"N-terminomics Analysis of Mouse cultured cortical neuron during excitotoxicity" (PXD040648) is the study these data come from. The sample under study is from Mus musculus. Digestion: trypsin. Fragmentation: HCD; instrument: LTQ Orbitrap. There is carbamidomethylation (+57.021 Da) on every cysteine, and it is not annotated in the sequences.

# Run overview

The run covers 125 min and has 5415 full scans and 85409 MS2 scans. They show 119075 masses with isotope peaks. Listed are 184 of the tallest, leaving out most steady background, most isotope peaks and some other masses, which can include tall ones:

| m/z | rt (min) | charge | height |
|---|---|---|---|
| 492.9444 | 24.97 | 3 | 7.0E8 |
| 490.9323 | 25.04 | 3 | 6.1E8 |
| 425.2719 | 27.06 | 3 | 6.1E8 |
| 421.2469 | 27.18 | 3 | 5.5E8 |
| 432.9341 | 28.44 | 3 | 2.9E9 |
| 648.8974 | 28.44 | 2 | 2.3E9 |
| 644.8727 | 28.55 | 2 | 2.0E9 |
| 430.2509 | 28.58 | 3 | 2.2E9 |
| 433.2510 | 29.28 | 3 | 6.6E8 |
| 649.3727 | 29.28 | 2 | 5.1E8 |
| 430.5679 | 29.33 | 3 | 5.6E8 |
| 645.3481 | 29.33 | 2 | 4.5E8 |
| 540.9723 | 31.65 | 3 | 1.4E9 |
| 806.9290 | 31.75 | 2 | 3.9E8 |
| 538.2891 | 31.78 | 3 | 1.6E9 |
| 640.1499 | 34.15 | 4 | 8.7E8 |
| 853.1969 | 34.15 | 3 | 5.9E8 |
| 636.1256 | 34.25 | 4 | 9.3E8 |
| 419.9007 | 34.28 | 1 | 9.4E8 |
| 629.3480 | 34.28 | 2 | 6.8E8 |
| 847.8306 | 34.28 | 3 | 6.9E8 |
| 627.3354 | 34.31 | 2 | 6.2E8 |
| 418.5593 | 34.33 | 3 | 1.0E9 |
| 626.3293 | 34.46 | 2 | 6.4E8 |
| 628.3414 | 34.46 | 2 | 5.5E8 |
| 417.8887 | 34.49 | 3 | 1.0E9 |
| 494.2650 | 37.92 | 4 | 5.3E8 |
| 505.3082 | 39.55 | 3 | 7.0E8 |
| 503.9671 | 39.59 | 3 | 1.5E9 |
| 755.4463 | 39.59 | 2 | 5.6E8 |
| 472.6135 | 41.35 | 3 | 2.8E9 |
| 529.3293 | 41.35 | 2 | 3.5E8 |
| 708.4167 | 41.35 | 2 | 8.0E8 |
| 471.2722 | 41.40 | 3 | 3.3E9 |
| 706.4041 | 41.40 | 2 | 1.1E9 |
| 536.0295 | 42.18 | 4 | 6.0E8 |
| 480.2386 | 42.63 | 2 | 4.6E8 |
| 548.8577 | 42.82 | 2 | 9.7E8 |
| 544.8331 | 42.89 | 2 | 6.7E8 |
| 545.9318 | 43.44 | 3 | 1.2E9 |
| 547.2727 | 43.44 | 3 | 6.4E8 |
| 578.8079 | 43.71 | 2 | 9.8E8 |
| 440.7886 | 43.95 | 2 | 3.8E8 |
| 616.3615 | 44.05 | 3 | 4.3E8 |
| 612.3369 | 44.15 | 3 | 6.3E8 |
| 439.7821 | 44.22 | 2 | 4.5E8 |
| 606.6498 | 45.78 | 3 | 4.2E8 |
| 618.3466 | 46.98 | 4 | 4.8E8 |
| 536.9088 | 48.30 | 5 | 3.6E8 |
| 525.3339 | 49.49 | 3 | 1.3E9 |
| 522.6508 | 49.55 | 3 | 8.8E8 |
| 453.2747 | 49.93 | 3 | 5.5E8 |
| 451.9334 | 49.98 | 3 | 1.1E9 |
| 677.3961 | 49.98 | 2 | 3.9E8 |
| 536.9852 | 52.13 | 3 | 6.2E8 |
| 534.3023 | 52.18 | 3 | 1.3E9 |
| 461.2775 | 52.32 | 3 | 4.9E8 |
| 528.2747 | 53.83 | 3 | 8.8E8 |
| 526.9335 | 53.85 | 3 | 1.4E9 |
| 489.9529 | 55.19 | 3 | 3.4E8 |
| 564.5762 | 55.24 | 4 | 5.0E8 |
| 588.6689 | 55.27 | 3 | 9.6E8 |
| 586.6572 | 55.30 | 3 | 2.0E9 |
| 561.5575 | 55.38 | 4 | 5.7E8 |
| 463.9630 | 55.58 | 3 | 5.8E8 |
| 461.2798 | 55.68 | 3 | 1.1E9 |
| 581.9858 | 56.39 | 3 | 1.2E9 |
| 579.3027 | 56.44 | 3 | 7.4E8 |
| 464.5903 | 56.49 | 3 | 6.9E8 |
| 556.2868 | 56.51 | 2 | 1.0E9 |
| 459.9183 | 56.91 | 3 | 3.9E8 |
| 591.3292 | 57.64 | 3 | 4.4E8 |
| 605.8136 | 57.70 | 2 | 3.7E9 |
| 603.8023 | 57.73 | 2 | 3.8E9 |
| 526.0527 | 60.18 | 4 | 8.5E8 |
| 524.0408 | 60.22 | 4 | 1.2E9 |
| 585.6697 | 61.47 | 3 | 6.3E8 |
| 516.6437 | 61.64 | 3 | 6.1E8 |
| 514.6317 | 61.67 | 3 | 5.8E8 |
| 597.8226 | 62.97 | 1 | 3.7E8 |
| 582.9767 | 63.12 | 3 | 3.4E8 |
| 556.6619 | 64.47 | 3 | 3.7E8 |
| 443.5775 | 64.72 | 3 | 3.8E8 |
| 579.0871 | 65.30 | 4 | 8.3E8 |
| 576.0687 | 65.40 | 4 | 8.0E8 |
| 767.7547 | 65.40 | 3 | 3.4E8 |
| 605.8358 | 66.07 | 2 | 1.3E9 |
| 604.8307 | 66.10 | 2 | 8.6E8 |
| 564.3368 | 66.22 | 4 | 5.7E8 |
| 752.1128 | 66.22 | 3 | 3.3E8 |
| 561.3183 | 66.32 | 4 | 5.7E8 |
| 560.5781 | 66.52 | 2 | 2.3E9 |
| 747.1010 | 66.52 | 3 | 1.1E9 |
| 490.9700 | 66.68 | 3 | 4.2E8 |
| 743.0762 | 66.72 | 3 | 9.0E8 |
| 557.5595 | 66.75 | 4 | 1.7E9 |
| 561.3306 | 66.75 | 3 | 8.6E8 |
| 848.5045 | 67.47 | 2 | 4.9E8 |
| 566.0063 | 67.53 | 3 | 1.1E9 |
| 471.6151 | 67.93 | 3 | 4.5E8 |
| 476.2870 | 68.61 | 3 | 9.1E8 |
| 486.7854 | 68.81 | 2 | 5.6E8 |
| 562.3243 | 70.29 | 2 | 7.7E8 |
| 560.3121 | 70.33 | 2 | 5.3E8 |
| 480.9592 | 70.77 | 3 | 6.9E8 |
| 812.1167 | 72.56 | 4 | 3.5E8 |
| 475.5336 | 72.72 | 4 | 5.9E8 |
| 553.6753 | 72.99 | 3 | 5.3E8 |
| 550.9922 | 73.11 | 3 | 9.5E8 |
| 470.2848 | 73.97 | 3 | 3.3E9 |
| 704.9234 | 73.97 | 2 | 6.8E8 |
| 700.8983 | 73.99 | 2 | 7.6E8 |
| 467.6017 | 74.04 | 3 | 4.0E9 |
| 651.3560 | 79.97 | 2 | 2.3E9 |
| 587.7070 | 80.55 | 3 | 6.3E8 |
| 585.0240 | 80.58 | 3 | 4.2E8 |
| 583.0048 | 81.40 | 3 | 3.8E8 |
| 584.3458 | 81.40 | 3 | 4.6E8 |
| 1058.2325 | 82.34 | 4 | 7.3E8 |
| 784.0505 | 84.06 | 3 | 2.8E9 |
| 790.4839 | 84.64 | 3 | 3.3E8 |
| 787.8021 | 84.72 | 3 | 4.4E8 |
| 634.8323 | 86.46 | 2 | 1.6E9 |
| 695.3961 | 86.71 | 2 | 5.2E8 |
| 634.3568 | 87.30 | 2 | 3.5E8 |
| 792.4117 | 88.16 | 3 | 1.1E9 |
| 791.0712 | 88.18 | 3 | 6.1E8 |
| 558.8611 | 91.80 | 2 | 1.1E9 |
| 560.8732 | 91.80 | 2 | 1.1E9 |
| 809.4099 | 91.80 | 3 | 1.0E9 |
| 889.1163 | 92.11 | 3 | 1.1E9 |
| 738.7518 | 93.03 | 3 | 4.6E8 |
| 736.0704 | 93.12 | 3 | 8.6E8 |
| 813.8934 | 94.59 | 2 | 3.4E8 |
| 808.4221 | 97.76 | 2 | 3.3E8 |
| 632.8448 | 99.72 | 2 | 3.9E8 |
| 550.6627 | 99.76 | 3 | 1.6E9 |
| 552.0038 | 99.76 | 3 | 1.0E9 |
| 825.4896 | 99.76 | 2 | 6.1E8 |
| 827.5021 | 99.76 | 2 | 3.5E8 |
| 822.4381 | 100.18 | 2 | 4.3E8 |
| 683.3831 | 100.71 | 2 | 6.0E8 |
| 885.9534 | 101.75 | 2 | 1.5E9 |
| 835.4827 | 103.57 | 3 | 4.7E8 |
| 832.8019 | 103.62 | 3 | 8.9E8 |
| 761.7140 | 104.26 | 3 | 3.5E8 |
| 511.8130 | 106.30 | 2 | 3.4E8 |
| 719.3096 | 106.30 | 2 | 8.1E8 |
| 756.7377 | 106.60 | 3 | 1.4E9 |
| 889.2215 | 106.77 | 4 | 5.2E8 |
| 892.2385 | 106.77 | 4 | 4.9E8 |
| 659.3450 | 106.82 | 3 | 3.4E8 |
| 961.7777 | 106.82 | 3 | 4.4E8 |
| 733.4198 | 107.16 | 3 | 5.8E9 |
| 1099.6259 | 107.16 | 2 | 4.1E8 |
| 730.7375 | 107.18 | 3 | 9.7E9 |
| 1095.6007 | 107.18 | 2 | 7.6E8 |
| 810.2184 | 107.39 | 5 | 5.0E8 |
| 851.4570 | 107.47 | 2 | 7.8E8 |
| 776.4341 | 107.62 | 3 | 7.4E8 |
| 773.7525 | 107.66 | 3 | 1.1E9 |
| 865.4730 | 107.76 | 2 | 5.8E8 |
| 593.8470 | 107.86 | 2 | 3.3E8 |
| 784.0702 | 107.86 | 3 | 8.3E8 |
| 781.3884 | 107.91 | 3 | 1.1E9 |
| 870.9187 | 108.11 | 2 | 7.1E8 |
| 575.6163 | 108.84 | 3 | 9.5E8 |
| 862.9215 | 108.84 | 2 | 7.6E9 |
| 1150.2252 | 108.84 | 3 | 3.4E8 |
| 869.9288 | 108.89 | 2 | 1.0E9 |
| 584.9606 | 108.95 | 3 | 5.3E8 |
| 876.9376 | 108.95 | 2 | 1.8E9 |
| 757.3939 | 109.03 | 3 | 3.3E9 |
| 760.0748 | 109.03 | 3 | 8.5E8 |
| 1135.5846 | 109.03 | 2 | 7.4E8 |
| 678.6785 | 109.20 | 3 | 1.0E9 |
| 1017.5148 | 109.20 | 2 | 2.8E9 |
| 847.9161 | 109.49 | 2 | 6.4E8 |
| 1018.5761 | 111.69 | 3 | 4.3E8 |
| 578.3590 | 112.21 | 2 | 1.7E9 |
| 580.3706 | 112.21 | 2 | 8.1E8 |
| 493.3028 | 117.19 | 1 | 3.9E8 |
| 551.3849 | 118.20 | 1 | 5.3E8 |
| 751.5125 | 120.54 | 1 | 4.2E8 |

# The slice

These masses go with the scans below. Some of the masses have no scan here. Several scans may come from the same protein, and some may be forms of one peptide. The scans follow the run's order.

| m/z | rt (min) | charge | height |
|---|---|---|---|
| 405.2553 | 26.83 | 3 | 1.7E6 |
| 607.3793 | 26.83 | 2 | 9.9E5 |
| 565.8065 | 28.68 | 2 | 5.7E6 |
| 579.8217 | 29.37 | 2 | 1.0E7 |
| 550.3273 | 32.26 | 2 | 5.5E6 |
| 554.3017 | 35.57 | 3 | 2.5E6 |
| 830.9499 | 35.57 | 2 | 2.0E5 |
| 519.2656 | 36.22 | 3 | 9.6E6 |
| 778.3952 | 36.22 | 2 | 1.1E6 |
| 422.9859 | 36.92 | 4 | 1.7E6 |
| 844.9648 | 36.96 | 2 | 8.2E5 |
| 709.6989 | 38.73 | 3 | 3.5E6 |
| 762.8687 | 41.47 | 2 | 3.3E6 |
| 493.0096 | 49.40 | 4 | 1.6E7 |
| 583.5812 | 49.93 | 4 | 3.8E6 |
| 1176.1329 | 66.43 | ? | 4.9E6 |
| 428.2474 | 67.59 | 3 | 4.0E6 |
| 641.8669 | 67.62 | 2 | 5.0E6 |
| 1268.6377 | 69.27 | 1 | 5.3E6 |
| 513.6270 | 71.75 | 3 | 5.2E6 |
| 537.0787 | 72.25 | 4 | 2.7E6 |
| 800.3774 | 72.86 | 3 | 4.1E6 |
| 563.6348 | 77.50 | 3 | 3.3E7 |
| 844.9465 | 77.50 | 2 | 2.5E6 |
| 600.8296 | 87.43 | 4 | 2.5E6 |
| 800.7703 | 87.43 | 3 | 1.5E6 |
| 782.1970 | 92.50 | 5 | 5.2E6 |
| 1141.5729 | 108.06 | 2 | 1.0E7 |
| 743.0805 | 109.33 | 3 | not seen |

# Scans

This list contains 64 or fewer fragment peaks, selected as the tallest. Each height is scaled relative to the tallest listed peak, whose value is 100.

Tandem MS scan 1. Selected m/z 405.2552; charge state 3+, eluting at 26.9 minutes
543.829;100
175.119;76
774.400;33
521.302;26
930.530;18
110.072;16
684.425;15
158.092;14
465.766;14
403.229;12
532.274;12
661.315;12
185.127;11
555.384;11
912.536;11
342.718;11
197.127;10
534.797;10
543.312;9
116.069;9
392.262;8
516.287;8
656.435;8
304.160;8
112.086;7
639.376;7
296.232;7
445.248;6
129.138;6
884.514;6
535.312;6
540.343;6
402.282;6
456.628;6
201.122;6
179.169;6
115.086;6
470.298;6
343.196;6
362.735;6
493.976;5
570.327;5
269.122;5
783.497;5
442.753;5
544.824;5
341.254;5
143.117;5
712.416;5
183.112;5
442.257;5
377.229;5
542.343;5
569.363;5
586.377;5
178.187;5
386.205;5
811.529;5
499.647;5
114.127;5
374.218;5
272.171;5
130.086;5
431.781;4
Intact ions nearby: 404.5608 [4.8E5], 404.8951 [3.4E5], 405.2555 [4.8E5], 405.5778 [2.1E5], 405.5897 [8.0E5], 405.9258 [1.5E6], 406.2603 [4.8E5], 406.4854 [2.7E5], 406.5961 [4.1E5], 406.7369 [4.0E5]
Peaks accounted for:
175.119 → y1
304.160 → y2
403.229 → y3
532.274 → y4
661.315 → y5
774.400 → y6
930.530 → y7
465.766 → y7^2
543.829 → y8^2
811.529 → b6
158.092 → y1-17
386.205 → y3-17
535.312 → y8-17^2
555.384 → K[Dimethyl]K[Dimethyl]LE internal
112.086 → imm. R-17
Best candidate: [Dimethyl]-VK[Dimethyl]K[Dimethyl]LEEVER, 90%

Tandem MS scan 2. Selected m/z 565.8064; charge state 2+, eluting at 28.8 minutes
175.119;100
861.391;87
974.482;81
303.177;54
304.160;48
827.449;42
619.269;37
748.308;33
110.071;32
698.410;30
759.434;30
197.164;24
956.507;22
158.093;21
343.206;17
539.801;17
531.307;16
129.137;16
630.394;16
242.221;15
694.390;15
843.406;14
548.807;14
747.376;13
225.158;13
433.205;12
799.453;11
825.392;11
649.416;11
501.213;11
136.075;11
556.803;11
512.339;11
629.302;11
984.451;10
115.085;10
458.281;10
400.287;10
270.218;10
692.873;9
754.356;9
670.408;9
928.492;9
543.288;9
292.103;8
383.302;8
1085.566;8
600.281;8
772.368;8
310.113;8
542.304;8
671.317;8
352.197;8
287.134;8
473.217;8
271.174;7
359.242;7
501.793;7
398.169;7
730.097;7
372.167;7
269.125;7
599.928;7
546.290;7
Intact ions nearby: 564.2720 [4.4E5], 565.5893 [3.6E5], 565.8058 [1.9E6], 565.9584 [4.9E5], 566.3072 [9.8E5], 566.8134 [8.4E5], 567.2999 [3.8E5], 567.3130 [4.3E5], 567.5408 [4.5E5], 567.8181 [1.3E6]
Peaks accounted for:
175.119 → y1
304.160 → y2
433.205 → y3
619.269 → y5
748.308 → y6
861.391 → y7
974.482 → y8
270.218 → b2
383.302 → b3
512.339 → b4
698.410 → b6
827.449 → b7
956.507 → b8
158.093 → y1-17
287.134 → y2-17
129.137 → a1
242.221 → a2
799.453 → a7
928.492 → a8
556.803 → precursor-18^2
Best candidate: [Dimethyl]-KLLEGEEER, 75%; or K[Dimethyl]LLEGEEER, 10%
The fragments leave the site open.

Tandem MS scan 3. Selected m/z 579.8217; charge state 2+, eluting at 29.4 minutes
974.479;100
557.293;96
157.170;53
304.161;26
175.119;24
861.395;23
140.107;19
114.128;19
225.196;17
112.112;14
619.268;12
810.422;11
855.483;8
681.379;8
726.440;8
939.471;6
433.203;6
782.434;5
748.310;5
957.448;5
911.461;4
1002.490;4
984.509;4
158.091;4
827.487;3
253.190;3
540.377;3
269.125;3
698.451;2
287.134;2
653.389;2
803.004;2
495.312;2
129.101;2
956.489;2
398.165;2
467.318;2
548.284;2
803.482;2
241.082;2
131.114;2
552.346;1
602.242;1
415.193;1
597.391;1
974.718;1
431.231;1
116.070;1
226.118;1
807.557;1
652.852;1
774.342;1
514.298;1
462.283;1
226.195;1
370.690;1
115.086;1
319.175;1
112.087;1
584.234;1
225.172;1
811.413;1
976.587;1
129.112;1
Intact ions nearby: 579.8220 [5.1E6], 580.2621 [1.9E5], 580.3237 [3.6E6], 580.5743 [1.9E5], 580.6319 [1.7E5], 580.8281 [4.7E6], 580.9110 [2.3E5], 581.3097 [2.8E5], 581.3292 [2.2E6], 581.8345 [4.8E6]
Peaks accounted for:
175.119 → y1
304.161 → y2
433.203 → y3
619.268 → y5
748.310 → y6
861.395 → y7
974.479 → y8
540.377 → b4
597.391 → b5
726.440 → b6
855.483 → b7
158.091 → y1-17
287.134 → y2-17
415.193 → y3-18
602.242 → y5-17
957.448 → y8-17
157.170 → a1
827.487 → a7
112.087 → imm. R-17
129.112 → imm. R
Best candidate: [Dimethyl]-K[Dimethyl]LLEGEEER, 90%

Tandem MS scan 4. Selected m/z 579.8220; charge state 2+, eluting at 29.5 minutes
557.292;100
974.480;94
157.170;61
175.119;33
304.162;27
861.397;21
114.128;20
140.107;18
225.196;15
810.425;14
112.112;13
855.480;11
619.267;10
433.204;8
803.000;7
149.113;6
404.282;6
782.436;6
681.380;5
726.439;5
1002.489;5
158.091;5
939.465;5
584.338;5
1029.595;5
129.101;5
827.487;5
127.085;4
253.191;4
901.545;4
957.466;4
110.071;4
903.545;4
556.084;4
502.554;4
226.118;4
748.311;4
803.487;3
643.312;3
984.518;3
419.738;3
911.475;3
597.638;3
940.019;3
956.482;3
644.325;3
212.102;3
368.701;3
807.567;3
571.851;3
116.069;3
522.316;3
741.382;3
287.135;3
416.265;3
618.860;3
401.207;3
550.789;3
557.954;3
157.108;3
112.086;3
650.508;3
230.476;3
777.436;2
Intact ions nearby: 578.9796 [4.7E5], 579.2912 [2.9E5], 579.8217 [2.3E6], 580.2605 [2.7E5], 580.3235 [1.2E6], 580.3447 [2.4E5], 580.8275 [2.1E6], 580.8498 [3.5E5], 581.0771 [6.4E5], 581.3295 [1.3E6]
Same precursor as scan 3 and at about the same time. The peaks in common include scan 3's b7, y1, y2, y3, y5, y6, y7 and y8.
Peaks accounted for:
175.119 → y1
304.162 → y2
433.204 → y3
619.267 → y5
748.311 → y6
861.397 → y7
974.480 → y8
726.439 → b6
855.480 → b7
984.518 → b8
157.108 → y1-18
158.091 → y1-17
287.135 → y2-17
157.170 → a1
827.487 → a7
112.086 → imm. R-17
Best candidate: [Dimethyl]-K[Dimethyl]LLEGEEER, 90%

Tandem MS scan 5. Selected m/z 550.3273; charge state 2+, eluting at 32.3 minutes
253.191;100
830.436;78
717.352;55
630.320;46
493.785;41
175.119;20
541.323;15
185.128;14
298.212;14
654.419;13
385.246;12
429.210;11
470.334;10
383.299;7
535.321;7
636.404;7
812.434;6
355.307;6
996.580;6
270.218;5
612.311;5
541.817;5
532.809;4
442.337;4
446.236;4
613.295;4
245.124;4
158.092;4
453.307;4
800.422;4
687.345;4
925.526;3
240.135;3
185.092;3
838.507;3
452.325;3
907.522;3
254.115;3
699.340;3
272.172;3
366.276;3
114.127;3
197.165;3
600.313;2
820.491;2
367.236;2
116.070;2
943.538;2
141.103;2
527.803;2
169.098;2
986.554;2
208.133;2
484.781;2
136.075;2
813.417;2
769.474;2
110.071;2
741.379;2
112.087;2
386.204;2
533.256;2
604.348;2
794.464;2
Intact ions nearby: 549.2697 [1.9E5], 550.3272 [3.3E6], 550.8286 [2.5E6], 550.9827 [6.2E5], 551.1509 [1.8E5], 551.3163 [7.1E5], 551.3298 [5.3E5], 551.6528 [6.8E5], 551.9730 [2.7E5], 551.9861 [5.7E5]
Peaks accounted for:
175.119 → y1
446.236 → y4
630.320 → y6
717.352 → y7
830.436 → y8
986.554 → y9
493.785 → y9^2
270.218 → b2
383.299 → b3
470.334 → b4
654.419 → b6
838.507 → b8
925.526 → b9
158.092 → y1-17
245.124 → y2-17
429.210 → y4-17
612.311 → y6-18
613.295 → y6-17
699.340 → y7-18
812.434 → y8-18
813.417 → y8-17
484.781 → y9-18^2
253.191 → b2-17
366.276 → b3-17
452.325 → b4-18
453.307 → b4-17
636.404 → b6-18
367.236 → b7-18^2
820.491 → b8-18
907.522 → b9-18
355.307 → a3
442.337 → a4
541.323 → precursor-18^2
541.817 → precursor-17^2
185.092 → SP internal
112.087 → imm. R-17
Best candidate: LK[Dimethyl]LSPSPSSR, 90%

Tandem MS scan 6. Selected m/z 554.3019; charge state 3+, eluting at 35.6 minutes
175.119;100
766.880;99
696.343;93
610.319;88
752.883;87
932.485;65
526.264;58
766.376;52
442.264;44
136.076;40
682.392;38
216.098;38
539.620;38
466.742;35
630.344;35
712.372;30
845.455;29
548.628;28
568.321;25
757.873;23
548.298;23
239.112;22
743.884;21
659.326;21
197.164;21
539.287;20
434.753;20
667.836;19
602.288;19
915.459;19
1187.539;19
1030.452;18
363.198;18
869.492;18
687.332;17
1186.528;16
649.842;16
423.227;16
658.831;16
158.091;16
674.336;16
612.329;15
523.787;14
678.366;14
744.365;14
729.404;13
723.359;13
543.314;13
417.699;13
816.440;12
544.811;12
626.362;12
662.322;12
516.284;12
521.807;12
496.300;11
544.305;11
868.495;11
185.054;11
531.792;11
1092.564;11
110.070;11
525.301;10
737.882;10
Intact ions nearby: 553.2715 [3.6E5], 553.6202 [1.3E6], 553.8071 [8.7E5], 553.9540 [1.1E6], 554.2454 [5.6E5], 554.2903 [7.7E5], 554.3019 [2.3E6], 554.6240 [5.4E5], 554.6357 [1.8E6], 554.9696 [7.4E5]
Peaks accounted for:
175.119 → y1
363.198 → y3
526.264 → y4
682.392 → y5
845.455 → y6
423.227 → y6^2
932.485 → y7
466.742 → y7^2
516.284 → y8^2
610.319 → y10^2
667.836 → y11^2
696.343 → y12^2
752.883 → y13^2
442.264 → b4
543.314 → b5
630.344 → b6
729.404 → b7
816.440 → b8
568.321 → b10^2
649.842 → b11^2
743.884 → b13^2
158.091 → y1-17
915.459 → y7-17
658.831 → y11-18^2
659.326 → y11-17^2
687.332 → y12-18^2
744.365 → y13-17^2
525.301 → b5-18
612.329 → b6-18
548.298 → precursor-18^3
548.628 → precursor-17^3
136.076 → imm. Y
Best candidate: K[Dimethyl]IGDTSVSYK[Dimethyl]YTSR, 85%; or another sequence or form, 15%

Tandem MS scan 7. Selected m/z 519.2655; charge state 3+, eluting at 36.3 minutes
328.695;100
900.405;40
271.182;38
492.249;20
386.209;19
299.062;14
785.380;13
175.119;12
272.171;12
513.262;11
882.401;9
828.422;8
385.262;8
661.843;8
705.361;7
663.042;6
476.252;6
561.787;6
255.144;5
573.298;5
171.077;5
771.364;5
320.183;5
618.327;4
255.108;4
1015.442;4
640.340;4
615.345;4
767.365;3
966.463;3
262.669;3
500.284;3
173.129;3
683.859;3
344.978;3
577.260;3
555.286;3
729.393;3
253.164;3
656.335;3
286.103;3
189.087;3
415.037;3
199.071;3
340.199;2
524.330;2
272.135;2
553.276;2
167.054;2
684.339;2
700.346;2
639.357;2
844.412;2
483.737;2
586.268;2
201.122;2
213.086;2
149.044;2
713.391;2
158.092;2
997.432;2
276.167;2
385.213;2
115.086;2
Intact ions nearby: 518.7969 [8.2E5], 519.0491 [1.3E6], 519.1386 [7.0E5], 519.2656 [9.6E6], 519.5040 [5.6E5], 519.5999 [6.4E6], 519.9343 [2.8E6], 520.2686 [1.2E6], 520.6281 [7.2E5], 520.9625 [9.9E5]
Peaks accounted for:
175.119 → y1
272.171 → y2
271.182 → y4^2
328.695 → y5^2
386.209 → y6^2
492.249 → y8^2
476.252 → y12^3
573.298 → b5
785.380 → b7
900.405 → b8
586.268 → b10^2
158.092 → y1-17
255.144 → y2-17
524.330 → y4-17
262.669 → y4-17^2
639.357 → y5-17
320.183 → y5-17^2
966.463 → y8-17
483.737 → y8-17^2
561.787 → y9-17^2
618.327 → y10-17^2
661.843 → y11-17^2
705.361 → y12-17^2
199.071 → b2-18
286.103 → b3-18
555.286 → b5-18
767.365 → b7-18
882.401 → b8-18
577.260 → b10-18^2
189.087 → a2
513.262 → precursor-18^3
173.129 → SL-28 internal
201.122 → SL internal
213.086 → PD internal
272.135 → DR internal
Best candidate: ESSLRPDDDRIPR, 99%

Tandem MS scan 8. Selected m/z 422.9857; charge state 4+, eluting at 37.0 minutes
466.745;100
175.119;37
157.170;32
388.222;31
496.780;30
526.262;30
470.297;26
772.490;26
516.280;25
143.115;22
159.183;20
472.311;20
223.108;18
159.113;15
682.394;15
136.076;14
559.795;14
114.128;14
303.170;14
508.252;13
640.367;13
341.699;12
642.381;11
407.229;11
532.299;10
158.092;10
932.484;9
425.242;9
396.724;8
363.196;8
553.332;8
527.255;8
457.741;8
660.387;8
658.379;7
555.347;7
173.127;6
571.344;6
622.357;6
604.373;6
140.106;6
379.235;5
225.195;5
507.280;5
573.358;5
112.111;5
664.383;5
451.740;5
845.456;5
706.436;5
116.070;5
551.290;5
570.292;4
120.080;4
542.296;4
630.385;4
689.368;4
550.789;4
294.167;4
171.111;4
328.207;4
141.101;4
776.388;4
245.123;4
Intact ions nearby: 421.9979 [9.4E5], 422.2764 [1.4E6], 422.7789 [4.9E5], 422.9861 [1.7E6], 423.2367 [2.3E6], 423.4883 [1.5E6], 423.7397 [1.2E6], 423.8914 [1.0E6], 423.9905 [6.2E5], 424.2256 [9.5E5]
Relative to scan 6, the neutral mass is about 28.03 Da heavier. Recurring here: scan 6's y1, y3, y4, y5, y6, y7, y7^2 and y8^2. Moved by the same mass: scan 6's b4 to 470.297, b5 to 571.344, b6 to 658.379.
Peaks accounted for:
175.119 → y1
363.196 → y3
526.262 → y4
682.394 → y5
341.699 → y5^2
845.456 → y6
932.484 → y7
466.745 → y7^2
516.280 → y8^2
559.795 → y9^2
470.297 → b4
571.344 → b5
658.379 → b6
158.092 → y1-17
245.123 → y2-17
508.252 → y4-18
664.383 → y5-18
457.741 → y7-18^2
507.280 → y8-18^2
550.789 → y9-18^2
553.332 → b5-18
640.367 → b6-18
157.170 → a1
630.385 → a6
407.229 → SYK[Dimethyl] internal
570.292 → SYK[Dimethyl]Y internal
136.076 → imm. Y
551.290 → y9-18^2 13C
Best candidate: [Dimethyl]-K[Dimethyl]IGDTSVSYK[Dimethyl]YTSR, 90%

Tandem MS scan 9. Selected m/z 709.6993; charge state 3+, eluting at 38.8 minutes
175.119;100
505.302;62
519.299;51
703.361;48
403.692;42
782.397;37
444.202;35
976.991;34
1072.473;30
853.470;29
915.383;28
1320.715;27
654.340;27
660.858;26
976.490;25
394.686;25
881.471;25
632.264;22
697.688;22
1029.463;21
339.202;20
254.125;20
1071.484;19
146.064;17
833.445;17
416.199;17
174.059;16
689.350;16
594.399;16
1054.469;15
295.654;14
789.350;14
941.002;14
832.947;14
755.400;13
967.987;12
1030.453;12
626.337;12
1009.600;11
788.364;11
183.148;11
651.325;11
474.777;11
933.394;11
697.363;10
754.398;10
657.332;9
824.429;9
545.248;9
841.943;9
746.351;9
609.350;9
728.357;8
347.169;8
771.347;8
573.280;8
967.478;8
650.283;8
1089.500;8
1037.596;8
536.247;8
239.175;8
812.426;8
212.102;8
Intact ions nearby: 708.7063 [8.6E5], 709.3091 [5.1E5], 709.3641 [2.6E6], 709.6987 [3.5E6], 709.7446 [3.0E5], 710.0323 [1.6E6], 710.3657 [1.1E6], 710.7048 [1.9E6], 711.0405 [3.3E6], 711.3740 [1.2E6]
Peaks accounted for: no assignments
Best candidate: none found

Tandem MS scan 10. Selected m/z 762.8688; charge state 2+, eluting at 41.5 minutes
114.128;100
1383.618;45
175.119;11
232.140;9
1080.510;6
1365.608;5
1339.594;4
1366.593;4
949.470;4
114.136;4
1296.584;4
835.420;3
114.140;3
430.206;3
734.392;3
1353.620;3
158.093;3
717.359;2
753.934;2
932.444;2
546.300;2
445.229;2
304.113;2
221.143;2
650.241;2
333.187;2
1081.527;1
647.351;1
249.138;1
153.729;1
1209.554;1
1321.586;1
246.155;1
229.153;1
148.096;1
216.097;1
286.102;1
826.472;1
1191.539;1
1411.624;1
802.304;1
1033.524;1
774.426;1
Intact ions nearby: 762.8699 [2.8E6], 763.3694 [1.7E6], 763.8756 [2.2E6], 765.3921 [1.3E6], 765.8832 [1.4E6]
Peaks accounted for:
175.119 → y1
246.155 → y2
333.187 → y3
546.300 → y5
647.351 → y6
835.420 → y8
949.470 → y9
1080.510 → y10
1209.554 → y11
1296.584 → y12
1383.618 → y13
229.153 → b2
445.229 → b4
158.093 → y1-17
430.206 → y4-17
717.359 → y7-17
932.444 → y9-17
1191.539 → y11-18
1365.608 → y13-18
1366.593 → y13-17
114.128 → a1
216.097 → NT internal
286.102 → SSE-18 internal
304.113 → SSE internal
Best candidate: [Dimethyl]-LSSEMNTSTVNSAR, 90%

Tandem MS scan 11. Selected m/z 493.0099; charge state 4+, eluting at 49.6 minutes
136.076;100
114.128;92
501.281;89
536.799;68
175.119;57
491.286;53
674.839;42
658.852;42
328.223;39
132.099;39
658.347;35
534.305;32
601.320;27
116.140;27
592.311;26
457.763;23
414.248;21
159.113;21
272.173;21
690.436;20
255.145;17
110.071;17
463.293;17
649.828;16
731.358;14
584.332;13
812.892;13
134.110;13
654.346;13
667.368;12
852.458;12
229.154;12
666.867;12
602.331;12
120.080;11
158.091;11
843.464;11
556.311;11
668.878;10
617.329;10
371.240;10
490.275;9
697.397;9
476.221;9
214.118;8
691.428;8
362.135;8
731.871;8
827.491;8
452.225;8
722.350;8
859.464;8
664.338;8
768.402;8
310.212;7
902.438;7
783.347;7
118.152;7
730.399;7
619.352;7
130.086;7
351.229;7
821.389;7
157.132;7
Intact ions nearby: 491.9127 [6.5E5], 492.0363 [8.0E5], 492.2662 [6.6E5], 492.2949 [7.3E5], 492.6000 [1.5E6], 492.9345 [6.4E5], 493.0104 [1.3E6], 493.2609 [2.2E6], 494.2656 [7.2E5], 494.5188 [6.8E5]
Peaks accounted for:
175.119 → y1
272.173 → y2
371.240 → y3
534.305 → y4
690.436 → y5
827.491 → y6
414.248 → y6^2
457.763 → y7^2
501.281 → y8^2
536.799 → y9^2
601.320 → y10^2
658.347 → y11^2
229.154 → b2
328.223 → b3
491.286 → b4
654.346 → b5
768.402 → b6
158.091 → y1-17
255.145 → y2-17
592.311 → y10-18^2
649.828 → y11-17^2
731.358 → y12-17^2
812.892 → y13-17^2
310.212 → b3-18
114.128 → a1
463.293 → a4
110.071 → imm. H
136.076 → imm. Y
658.852 → y11^2 13C
Best candidate: [Dimethyl]-ISVYYNEASSHK[Dimethyl]YVPR, 90%

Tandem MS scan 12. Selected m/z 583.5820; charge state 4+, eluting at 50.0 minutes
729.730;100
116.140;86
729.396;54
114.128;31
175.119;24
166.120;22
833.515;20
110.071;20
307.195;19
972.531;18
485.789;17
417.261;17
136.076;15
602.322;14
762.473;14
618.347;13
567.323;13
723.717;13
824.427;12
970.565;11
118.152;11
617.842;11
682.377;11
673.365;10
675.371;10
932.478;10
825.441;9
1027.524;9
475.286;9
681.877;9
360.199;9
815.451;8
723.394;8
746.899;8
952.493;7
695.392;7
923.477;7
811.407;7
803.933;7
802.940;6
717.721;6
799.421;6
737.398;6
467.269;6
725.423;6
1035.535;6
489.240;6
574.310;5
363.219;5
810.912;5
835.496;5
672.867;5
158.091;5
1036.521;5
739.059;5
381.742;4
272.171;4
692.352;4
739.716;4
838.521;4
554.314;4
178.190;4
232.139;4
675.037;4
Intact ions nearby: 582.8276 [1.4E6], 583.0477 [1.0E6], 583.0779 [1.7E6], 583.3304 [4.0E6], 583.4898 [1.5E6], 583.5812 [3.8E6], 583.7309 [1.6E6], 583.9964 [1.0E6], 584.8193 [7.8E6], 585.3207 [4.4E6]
Peaks accounted for:
175.119 → y1
360.199 → y3
489.240 → y4
602.322 → y5
762.473 → y6
381.742 → y6^2
833.515 → y7
417.261 → y7^2
970.565 → y8
485.789 → y8^2
567.323 → y9^2
617.842 → y10^2
681.877 → y11^2
802.940 → y13^2
675.037 → y16^3
729.396 → y17^3
158.091 → y1-17
673.365 → y11-17^2
737.398 → y12-18^2
923.477 → y15-17^2
672.867 → b10-17^2
118.152 → a1
110.071 → imm. H
136.076 → imm. Y
618.347 → y10^2 13C
682.377 → y11^2 13C
729.730 → y17^3 13C
Best candidate: [Dimethyl:2H(4)]-LYK[Dimethyl:2H(4)]EELEQTYHAK[Dimethyl:2H(4)]LENAR, 90%

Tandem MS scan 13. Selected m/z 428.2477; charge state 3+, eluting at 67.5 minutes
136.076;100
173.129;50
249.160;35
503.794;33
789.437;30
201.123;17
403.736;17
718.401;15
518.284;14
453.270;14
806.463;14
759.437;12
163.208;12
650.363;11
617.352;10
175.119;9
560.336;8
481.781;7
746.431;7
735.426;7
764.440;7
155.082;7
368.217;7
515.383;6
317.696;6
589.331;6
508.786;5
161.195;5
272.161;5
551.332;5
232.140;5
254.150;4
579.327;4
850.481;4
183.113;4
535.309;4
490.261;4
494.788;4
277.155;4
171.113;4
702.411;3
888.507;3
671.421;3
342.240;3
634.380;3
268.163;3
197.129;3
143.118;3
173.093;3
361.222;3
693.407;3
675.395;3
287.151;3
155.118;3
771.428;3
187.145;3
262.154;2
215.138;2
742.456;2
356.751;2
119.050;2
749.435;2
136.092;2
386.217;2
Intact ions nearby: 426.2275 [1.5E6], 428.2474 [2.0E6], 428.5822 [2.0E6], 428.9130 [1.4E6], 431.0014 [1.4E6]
Peaks accounted for:
175.119 → y1
232.140 → y2
535.309 → y4
634.380 → y5
317.696 → y5^2
735.426 → y6
368.217 → y6^2
806.463 → y7
403.736 → y7^2
453.270 → y8^2
503.794 → y9^2
560.336 → y10^2
277.155 → b2
518.284 → y4-17
617.352 → y5-17
718.401 → y6-17
789.437 → y7-17
888.507 → y8-17
494.788 → y9-18^2
551.332 → y10-18^2
249.160 → a2
143.118 → VA-28 internal
155.082 → AT-18 internal
171.113 → VA internal
173.093 → AT internal
173.129 → TV-28 internal
183.113 → TV-18 internal
187.145 → LT-28 internal
197.129 → LT-18 internal
201.123 → TV internal
215.138 → LT internal
254.150 → TVA-18 internal
272.161 → TVA internal
136.076 → imm. Y
Best candidate: YLTVATVFRGR, 99%

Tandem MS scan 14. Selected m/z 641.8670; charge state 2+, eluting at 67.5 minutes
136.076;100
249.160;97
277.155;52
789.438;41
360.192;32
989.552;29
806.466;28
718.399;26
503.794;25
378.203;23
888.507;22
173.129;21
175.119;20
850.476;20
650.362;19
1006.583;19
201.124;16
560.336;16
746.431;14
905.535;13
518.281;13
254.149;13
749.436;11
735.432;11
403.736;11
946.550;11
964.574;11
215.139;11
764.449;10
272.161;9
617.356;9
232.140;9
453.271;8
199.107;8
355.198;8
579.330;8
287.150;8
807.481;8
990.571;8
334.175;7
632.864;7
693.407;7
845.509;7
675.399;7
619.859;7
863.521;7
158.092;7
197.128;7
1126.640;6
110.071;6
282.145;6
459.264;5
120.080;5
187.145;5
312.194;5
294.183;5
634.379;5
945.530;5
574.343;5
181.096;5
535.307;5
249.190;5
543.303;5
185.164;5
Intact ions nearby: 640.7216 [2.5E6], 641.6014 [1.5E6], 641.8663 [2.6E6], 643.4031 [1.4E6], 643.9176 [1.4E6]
Same neutral mass as scan 13, at another charge and at about the same time. Shared peaks include scan 13's y4, y5, y6, y7, y7^2, y8^2, y9^2 and y10^2.
Peaks accounted for:
175.119 → y1
232.140 → y2
535.307 → y4
634.379 → y5
735.432 → y6
806.466 → y7
403.736 → y7^2
905.535 → y8
453.271 → y8^2
1006.583 → y9
503.794 → y9^2
560.336 → y10^2
277.155 → b2
378.203 → b3
158.092 → y1-17
518.281 → y4-17
617.356 → y5-17
718.399 → y6-17
789.438 → y7-17
888.507 → y8-17
989.552 → y9-17
360.192 → b3-18
459.264 → b4-18
249.160 → a2
632.864 → precursor-18^2
173.129 → TV-28 internal
187.145 → LT-28 internal
197.128 → LT-18 internal
201.124 → TV internal
215.139 → LT internal
254.149 → TVA-18 internal
272.161 → TVA internal
120.080 → imm. F
136.076 → imm. Y
Best candidate: YLTVATVFRGR, 99%

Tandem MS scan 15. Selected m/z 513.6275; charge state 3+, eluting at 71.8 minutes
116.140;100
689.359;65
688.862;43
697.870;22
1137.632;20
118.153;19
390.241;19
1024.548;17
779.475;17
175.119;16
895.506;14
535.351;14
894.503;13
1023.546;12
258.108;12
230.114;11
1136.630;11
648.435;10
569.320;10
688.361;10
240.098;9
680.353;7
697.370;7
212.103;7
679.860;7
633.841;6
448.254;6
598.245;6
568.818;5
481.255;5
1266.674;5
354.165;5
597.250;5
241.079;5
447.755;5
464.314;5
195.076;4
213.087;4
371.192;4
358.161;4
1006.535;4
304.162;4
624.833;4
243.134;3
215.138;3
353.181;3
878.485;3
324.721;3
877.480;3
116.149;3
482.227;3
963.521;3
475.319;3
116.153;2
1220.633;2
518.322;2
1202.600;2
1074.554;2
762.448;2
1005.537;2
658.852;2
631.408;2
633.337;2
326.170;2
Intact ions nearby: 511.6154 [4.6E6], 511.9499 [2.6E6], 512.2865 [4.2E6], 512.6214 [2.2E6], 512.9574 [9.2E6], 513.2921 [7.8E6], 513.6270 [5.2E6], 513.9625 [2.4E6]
Peaks accounted for:
175.119 → y1
304.162 → y2
464.314 → y3
535.351 → y4
648.435 → y5
324.721 → y5^2
779.475 → y6
390.241 → y6^2
894.503 → y7
447.755 → y7^2
1023.546 → y8
1136.630 → y9
568.818 → y9^2
633.337 → y10^2
697.370 → y11^2
518.322 → y4-17
631.408 → y5-17
762.448 → y6-17
877.480 → y7-17
1005.537 → y8-18
624.833 → y10-17^2
688.361 → y11-18^2
688.862 → y11-17^2
118.153 → a1
353.181 → QEL-18 internal
358.161 → LED internal
371.192 → QEL internal
689.359 → y11-17^2 13C
895.506 → y7 13C
Best candidate: [Dimethyl:2H(4)]-IQELEDMLAK[Dimethyl:2H(4)]ER, 90%

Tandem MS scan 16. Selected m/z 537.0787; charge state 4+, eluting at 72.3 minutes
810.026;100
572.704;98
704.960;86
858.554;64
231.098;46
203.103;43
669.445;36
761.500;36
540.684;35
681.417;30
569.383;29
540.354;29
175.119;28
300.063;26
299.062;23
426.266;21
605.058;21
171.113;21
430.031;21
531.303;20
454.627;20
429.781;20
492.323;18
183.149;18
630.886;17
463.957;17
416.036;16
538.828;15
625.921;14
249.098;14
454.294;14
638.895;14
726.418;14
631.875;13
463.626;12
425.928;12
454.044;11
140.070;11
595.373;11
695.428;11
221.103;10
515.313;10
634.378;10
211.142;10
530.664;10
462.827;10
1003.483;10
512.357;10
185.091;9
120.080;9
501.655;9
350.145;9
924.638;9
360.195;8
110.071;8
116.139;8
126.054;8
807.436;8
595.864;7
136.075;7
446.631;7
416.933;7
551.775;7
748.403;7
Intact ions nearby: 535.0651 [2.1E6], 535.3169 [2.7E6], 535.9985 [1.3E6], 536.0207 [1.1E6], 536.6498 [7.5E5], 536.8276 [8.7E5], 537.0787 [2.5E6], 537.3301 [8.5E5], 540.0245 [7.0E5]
Peaks accounted for: no assignments
Best candidate: none found

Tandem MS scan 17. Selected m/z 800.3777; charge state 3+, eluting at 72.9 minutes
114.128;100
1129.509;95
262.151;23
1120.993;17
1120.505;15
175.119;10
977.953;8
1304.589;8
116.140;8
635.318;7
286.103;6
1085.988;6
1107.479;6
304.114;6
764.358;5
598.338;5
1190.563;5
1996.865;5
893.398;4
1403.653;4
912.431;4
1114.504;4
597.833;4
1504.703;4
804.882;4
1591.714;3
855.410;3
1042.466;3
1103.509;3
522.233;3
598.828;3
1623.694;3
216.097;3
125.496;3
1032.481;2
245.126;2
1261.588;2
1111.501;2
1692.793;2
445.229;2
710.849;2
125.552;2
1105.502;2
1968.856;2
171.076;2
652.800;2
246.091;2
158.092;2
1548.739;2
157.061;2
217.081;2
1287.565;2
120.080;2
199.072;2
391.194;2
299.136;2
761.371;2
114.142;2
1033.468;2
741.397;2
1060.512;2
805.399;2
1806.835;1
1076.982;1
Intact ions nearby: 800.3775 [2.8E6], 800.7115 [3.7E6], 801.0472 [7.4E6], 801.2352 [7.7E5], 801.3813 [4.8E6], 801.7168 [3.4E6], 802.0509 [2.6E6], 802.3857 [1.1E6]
Peaks accounted for:
175.119 → y1
262.151 → y2
391.194 → y3
522.233 → y4
635.318 → y5
764.358 → y6
893.398 → y7
710.849 → y12^2
761.371 → y13^2
804.882 → y14^2
855.410 → y15^2
912.431 → y16^2
977.953 → y17^2
1042.466 → y18^2
1085.988 → y19^2
1129.509 → y20^2
445.229 → b4
158.092 → y1-17
245.126 → y2-17
1032.481 → y8-17
1103.509 → y9-17
1304.589 → y11-17
652.800 → y11-17^2
1403.653 → y12-17
1504.703 → y13-17
1692.793 → y15-17
1806.835 → y16-17
1033.468 → y18-18^2
1076.982 → y19-18^2
1120.505 → y20-18^2
1120.993 → y20-17^2
114.128 → a1
199.072 → SE-18 internal
216.097 → NT internal
217.081 → SE internal
246.091 → MN internal
286.103 → SSE-18 internal
304.114 → SSE internal
Best candidate: [Dimethyl]-LSSEMNTSTVNSAREELMESR, 90%

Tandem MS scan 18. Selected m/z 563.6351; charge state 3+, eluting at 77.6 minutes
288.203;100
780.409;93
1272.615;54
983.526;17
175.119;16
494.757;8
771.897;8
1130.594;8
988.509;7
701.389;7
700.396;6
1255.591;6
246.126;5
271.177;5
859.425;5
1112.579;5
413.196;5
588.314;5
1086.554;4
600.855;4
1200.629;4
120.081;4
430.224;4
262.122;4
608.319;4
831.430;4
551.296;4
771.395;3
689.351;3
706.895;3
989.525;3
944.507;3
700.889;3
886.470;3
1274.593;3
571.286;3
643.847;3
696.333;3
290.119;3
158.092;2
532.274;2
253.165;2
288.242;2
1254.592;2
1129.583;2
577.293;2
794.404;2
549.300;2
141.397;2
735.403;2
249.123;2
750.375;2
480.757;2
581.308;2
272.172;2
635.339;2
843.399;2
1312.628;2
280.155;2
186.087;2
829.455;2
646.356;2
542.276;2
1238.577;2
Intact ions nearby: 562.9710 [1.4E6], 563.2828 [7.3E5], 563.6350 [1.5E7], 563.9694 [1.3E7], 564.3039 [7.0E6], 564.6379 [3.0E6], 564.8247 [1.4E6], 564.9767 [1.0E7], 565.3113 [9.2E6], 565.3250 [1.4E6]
Peaks accounted for:
175.119 → y1
288.203 → y2
588.314 → y5
701.389 → y6
829.455 → y7
886.470 → y8
983.526 → y9
1130.594 → y10
700.396 → y12^2
988.509 → b9
494.757 → b9^2
551.296 → b10^2
608.319 → b11^2
643.847 → b12^2
158.092 → y1-17
271.177 → y2-17
571.286 → y5-17
1112.579 → y10-18
735.403 → y13-17^2
689.351 → b6-17
635.339 → b12-17^2
186.087 → GQ internal
120.081 → imm. F
Best candidate: TTSLRFPGQLNADLR, 90%

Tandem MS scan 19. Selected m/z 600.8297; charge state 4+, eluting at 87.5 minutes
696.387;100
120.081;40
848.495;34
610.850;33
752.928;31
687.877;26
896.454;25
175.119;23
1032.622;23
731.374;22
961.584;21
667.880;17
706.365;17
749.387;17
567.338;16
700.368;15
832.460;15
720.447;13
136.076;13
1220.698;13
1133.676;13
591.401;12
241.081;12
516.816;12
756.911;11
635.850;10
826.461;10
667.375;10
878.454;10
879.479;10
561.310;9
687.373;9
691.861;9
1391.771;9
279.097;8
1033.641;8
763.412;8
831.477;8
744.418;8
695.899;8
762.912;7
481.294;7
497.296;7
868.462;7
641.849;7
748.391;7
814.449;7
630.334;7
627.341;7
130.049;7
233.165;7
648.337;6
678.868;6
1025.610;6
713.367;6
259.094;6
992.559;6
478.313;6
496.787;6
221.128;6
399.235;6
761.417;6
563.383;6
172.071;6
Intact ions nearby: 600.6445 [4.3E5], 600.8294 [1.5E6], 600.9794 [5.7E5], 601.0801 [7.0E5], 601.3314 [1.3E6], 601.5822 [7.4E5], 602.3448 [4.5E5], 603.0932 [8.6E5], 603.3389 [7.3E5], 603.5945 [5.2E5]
Peaks accounted for:
175.119 → y1
478.313 → y3
591.401 → y4
720.447 → y5
848.495 → y6
961.584 → y7
481.294 → y7^2
1032.622 → y8
516.816 → y8^2
1133.676 → y9
567.338 → y9^2
1220.698 → y10
610.850 → y10^2
667.880 → y11^2
1391.771 → y12
696.387 → y12^2
752.928 → y13^2
826.461 → y14^2
561.310 → b5
648.337 → b6
749.387 → b7
896.454 → b8
831.477 → y6-17
687.373 → y12-18^2
687.877 → y12-17^2
744.418 → y13-17^2
868.462 → y15-17^2
630.334 → b6-18
731.374 → b7-18
832.460 → b8-64
878.454 → b8-18
172.071 → GN internal
120.081 → imm. F
Best candidate: GLK[Dimethyl]M[Oxidation]SSTFIGNSTAIQELFK[Dimethyl]R, 85%; or another sequence or form, 15%

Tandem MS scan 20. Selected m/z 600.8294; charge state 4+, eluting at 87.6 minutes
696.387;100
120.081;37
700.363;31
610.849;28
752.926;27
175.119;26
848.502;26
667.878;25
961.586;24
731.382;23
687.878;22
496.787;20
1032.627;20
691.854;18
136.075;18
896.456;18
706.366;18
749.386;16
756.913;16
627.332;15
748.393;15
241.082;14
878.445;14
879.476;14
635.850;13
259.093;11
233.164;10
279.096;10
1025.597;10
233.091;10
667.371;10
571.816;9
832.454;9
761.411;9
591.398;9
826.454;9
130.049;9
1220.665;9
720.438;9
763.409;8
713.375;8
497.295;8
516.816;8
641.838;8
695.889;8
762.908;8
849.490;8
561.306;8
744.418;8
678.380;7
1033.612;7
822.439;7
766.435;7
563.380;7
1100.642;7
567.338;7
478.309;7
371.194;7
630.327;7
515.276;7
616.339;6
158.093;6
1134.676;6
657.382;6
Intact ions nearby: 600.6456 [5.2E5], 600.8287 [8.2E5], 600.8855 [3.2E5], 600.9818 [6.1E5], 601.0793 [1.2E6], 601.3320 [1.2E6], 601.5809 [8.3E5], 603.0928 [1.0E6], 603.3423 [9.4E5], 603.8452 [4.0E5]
The same precursor as scan 19 and at about the same time. Recurring here: that scan's y8, y8^2, y9^2, y10^2, y11^2, y12^2, y13^2 and y14^2.
Peaks accounted for:
175.119 → y1
478.309 → y3
591.398 → y4
720.438 → y5
848.502 → y6
961.586 → y7
1032.627 → y8
516.816 → y8^2
567.338 → y9^2
610.849 → y10^2
667.878 → y11^2
696.387 → y12^2
752.926 → y13^2
826.454 → y14^2
561.306 → b5
749.386 → b7
896.456 → b8
158.093 → y1-17
687.878 → y12-17^2
744.418 → y13-17^2
630.327 → b6-18
731.382 → b7-18
832.454 → b8-64
878.445 → b8-18
371.194 → IQE internal
120.081 → imm. F
Best candidate: GLK[Dimethyl]M[Oxidation]SSTFIGNSTAIQELFK[Dimethyl]R, 85%; or another sequence or form, 15%

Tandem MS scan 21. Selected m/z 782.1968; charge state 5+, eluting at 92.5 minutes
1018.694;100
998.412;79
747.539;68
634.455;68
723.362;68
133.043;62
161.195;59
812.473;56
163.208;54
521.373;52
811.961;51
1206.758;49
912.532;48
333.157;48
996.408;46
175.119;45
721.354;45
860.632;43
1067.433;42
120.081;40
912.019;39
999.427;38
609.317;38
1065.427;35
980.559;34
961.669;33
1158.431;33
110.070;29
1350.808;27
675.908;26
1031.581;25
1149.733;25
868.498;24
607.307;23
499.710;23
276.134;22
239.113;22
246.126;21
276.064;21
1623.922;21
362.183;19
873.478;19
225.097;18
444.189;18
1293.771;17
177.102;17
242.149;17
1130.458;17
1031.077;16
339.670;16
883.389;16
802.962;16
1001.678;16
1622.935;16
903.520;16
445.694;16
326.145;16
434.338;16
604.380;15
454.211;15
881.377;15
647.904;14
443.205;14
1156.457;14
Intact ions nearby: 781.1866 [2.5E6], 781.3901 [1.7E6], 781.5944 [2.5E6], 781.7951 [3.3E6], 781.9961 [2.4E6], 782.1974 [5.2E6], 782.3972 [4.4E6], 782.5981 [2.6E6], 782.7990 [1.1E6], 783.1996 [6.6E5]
Peaks accounted for:
175.119 → y1
434.338 → y3
521.373 → y4
634.455 → y5
747.539 → y6
860.632 → y7
961.669 → y8
1018.694 → y9
1149.733 → y10
1206.758 → y11
1293.771 → y12
1350.808 → y13
675.908 → y13^2
1622.935 → y17
811.961 → y17^2
868.498 → y18^2
912.019 → y19^2
980.559 → y20^2
1031.077 → y21^2
443.205 → b6^2
1001.678 → y9-17
802.962 → y17-18^2
903.520 → y19-17^2
225.097 → HS internal
239.113 → TH internal
242.149 → LQ internal
276.064 → CD internal
276.134 → FQ internal
326.145 → THS internal
333.157 → QGF internal
110.070 → imm. H
120.081 → imm. F
133.043 → imm. C(cam)
1031.581 → y21^2 13C
Best candidate: [Dimethyl:2H(4)]-K[Dimethyl:2H(4)]ECENCDCLQGFQLTHSLGGGTGSGMGTLLISK[Dimethyl:2H(4)]VR, 90%

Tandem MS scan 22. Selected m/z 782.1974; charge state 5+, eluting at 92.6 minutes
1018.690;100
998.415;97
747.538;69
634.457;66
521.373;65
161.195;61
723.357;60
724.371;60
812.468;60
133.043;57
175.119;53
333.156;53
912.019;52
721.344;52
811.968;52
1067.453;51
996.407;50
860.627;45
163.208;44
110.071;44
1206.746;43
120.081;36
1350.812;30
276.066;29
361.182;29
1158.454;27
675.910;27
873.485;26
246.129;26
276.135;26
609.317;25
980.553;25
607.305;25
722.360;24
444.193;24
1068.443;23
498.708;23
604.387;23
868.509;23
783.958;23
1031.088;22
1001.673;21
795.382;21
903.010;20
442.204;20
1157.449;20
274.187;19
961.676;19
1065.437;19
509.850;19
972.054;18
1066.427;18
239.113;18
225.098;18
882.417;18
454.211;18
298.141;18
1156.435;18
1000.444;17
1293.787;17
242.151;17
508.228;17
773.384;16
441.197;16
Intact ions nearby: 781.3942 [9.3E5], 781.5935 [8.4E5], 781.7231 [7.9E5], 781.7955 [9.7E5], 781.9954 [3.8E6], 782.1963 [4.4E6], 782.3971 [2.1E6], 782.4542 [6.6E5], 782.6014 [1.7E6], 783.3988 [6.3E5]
The same precursor as scan 21 and at about the same time. Shared peaks include that scan's y12, y13, y13^2, y17^2, y18^2, y19^2, y20^2 and y21^2.
Peaks accounted for:
175.119 → y1
274.187 → y2
521.373 → y4
634.457 → y5
747.538 → y6
860.627 → y7
961.676 → y8
1018.690 → y9
509.850 → y9^2
1206.746 → y11
1293.787 → y12
1350.812 → y13
675.910 → y13^2
811.968 → y17^2
868.509 → y18^2
912.019 → y19^2
980.553 → y20^2
1031.088 → y21^2
1000.444 → b7
1001.673 → y9-17
903.010 → y19-18^2
972.054 → y20-17^2
225.098 → HS internal
239.113 → TH internal
242.151 → LQ internal
276.066 → CD internal
276.135 → FQ internal
333.156 → QGF internal
110.071 → imm. H
120.081 → imm. F
133.043 → imm. C(cam)
812.468 → y17^2 13C
Best candidate: [Dimethyl:2H(4)]-K[Dimethyl:2H(4)]ECENCDCLQGFQLTHSLGGGTGSGMGTLLISK[Dimethyl:2H(4)]VR, 90%

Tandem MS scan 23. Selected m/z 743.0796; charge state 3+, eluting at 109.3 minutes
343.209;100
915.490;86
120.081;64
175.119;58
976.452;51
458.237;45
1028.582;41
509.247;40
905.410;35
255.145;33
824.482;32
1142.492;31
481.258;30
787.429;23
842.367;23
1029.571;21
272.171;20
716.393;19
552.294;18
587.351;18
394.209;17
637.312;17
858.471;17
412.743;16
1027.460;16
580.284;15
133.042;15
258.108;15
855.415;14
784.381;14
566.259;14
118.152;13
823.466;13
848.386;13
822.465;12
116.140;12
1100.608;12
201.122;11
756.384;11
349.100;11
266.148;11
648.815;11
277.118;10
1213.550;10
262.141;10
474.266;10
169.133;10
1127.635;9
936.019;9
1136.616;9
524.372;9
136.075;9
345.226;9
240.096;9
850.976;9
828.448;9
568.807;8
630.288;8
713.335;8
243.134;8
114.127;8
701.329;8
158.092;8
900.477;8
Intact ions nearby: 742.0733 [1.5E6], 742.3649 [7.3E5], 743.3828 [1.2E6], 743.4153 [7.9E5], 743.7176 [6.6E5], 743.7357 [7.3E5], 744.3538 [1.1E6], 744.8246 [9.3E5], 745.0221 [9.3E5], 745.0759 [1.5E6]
Peaks accounted for:
175.119 → y1
345.226 → y3
474.266 → y4
587.351 → y5
716.393 → y6
787.429 → y7
858.471 → y8
915.490 → y9
1028.582 → y10
1127.635 → y11
524.372 → b5
824.482 → b8
158.092 → y1-17
118.152 → a1
266.148 → PPA internal
394.209 → PPAQ internal
566.259 → PPAQDG internal
120.081 → imm. F
Best candidate: [Dimethyl:2H(4)]-LLPPAQDGFEVLGAAELEAVR, 90%

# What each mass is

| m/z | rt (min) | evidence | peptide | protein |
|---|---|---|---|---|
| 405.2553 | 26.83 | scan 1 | [Dimethyl]-VK[Dimethyl]K[Dimethyl]LEEVER | Eif3a |
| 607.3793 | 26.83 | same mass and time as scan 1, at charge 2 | [Dimethyl]-VK[Dimethyl]K[Dimethyl]LEEVER | Eif3a |
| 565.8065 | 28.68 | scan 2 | [Dimethyl]-KLLEGEEER (site uncertain) | Lmnb1 (or a close relative) |
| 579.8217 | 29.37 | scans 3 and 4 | [Dimethyl]-K[Dimethyl]LLEGEEER | Lmnb1 (or a close relative) |
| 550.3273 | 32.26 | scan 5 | LK[Dimethyl]LSPSPSSR | Lmnb1 (or a close relative) |
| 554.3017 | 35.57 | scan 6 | K[Dimethyl]IGDTSVSYK[Dimethyl]YTSR | Lmnb1 |
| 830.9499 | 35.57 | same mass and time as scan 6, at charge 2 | K[Dimethyl]IGDTSVSYK[Dimethyl]YTSR | Lmnb1 |
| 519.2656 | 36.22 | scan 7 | ESSLRPDDDRIPR | Eif3a |
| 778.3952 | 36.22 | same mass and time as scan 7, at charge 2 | ESSLRPDDDRIPR | Eif3a |
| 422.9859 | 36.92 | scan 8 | [Dimethyl]-K[Dimethyl]IGDTSVSYK[Dimethyl]YTSR | Lmnb1 |
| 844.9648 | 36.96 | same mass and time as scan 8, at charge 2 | [Dimethyl]-K[Dimethyl]IGDTSVSYK[Dimethyl]YTSR | Lmnb1 |
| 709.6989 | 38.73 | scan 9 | no label | - |
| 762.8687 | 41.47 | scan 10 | [Dimethyl]-LSSEMNTSTVNSAR | Lmnb1 |
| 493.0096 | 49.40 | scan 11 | [Dimethyl]-ISVYYNEASSHK[Dimethyl]YVPR | Tubb3 |
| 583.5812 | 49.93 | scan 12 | [Dimethyl:2H(4)]-LYK[Dimethyl:2H(4)]EELEQTYHAK[Dimethyl:2H(4)]LENAR | Lmnb1 |
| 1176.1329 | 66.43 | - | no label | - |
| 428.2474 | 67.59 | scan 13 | YLTVATVFRGR | Tubb3 |
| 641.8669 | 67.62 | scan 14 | YLTVATVFRGR | Tubb3 |
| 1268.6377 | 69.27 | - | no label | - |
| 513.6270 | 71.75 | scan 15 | [Dimethyl:2H(4)]-IQELEDMLAK[Dimethyl:2H(4)]ER | Lmnb1 |
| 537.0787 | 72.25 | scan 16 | no label | - |
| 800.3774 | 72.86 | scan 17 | [Dimethyl]-LSSEMNTSTVNSAREELMESR | Lmnb1 |
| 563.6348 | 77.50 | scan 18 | TTSLRFPGQLNADLR | Tubb3 (or a close relative) |
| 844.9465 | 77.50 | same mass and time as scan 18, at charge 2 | TTSLRFPGQLNADLR | Tubb3 (or a close relative) |
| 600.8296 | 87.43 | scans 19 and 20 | GLK[Dimethyl]M[Oxidation]SSTFIGNSTAIQELFK[Dimethyl]R | Tubb3 |
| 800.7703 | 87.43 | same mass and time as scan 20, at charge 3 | GLK[Dimethyl]M[Oxidation]SSTFIGNSTAIQELFK[Dimethyl]R | Tubb3 |
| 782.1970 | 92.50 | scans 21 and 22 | [Dimethyl:2H(4)]-K[Dimethyl:2H(4)]ECENCDCLQGFQLTHSLGGGTGSGMGTLLISK[Dimethyl:2H(4)]VR | Tubb3 |
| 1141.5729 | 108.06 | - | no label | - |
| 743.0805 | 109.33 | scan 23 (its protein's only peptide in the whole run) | [Dimethyl:2H(4)]-LLPPAQDGFEVLGAAELEAVR | Irgq (rests on one peptide) |

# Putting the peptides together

- Scans 1 and 7: 2 peptides of Eukaryotic translation initiation factor 3 subunit A (Eif3a, P23116). These scans cover residues 848-856 and 947-959 of its 1344 residues.
- Scans 2, 3, 4, 5, 6, 8, 10, 12, 15 and 17: 7 peptides of Lamin-B1 (Lmnb1, P14733). These scans cover residues 260-298, 322-333, 380-398 and 475-488 of its 588 residues. 2 of the peptides could also come from a close relative.
- Scans 11, 13, 14, 18, 19, 20, 21 and 22: 5 peptides of Tubulin beta-3 chain (Tubb3, Q9ERD7). These scans cover residues 47-62, 122-156, 237-251, 310-320 and 360-380 of its 450 residues. 1 of the peptides could also come from a close relative.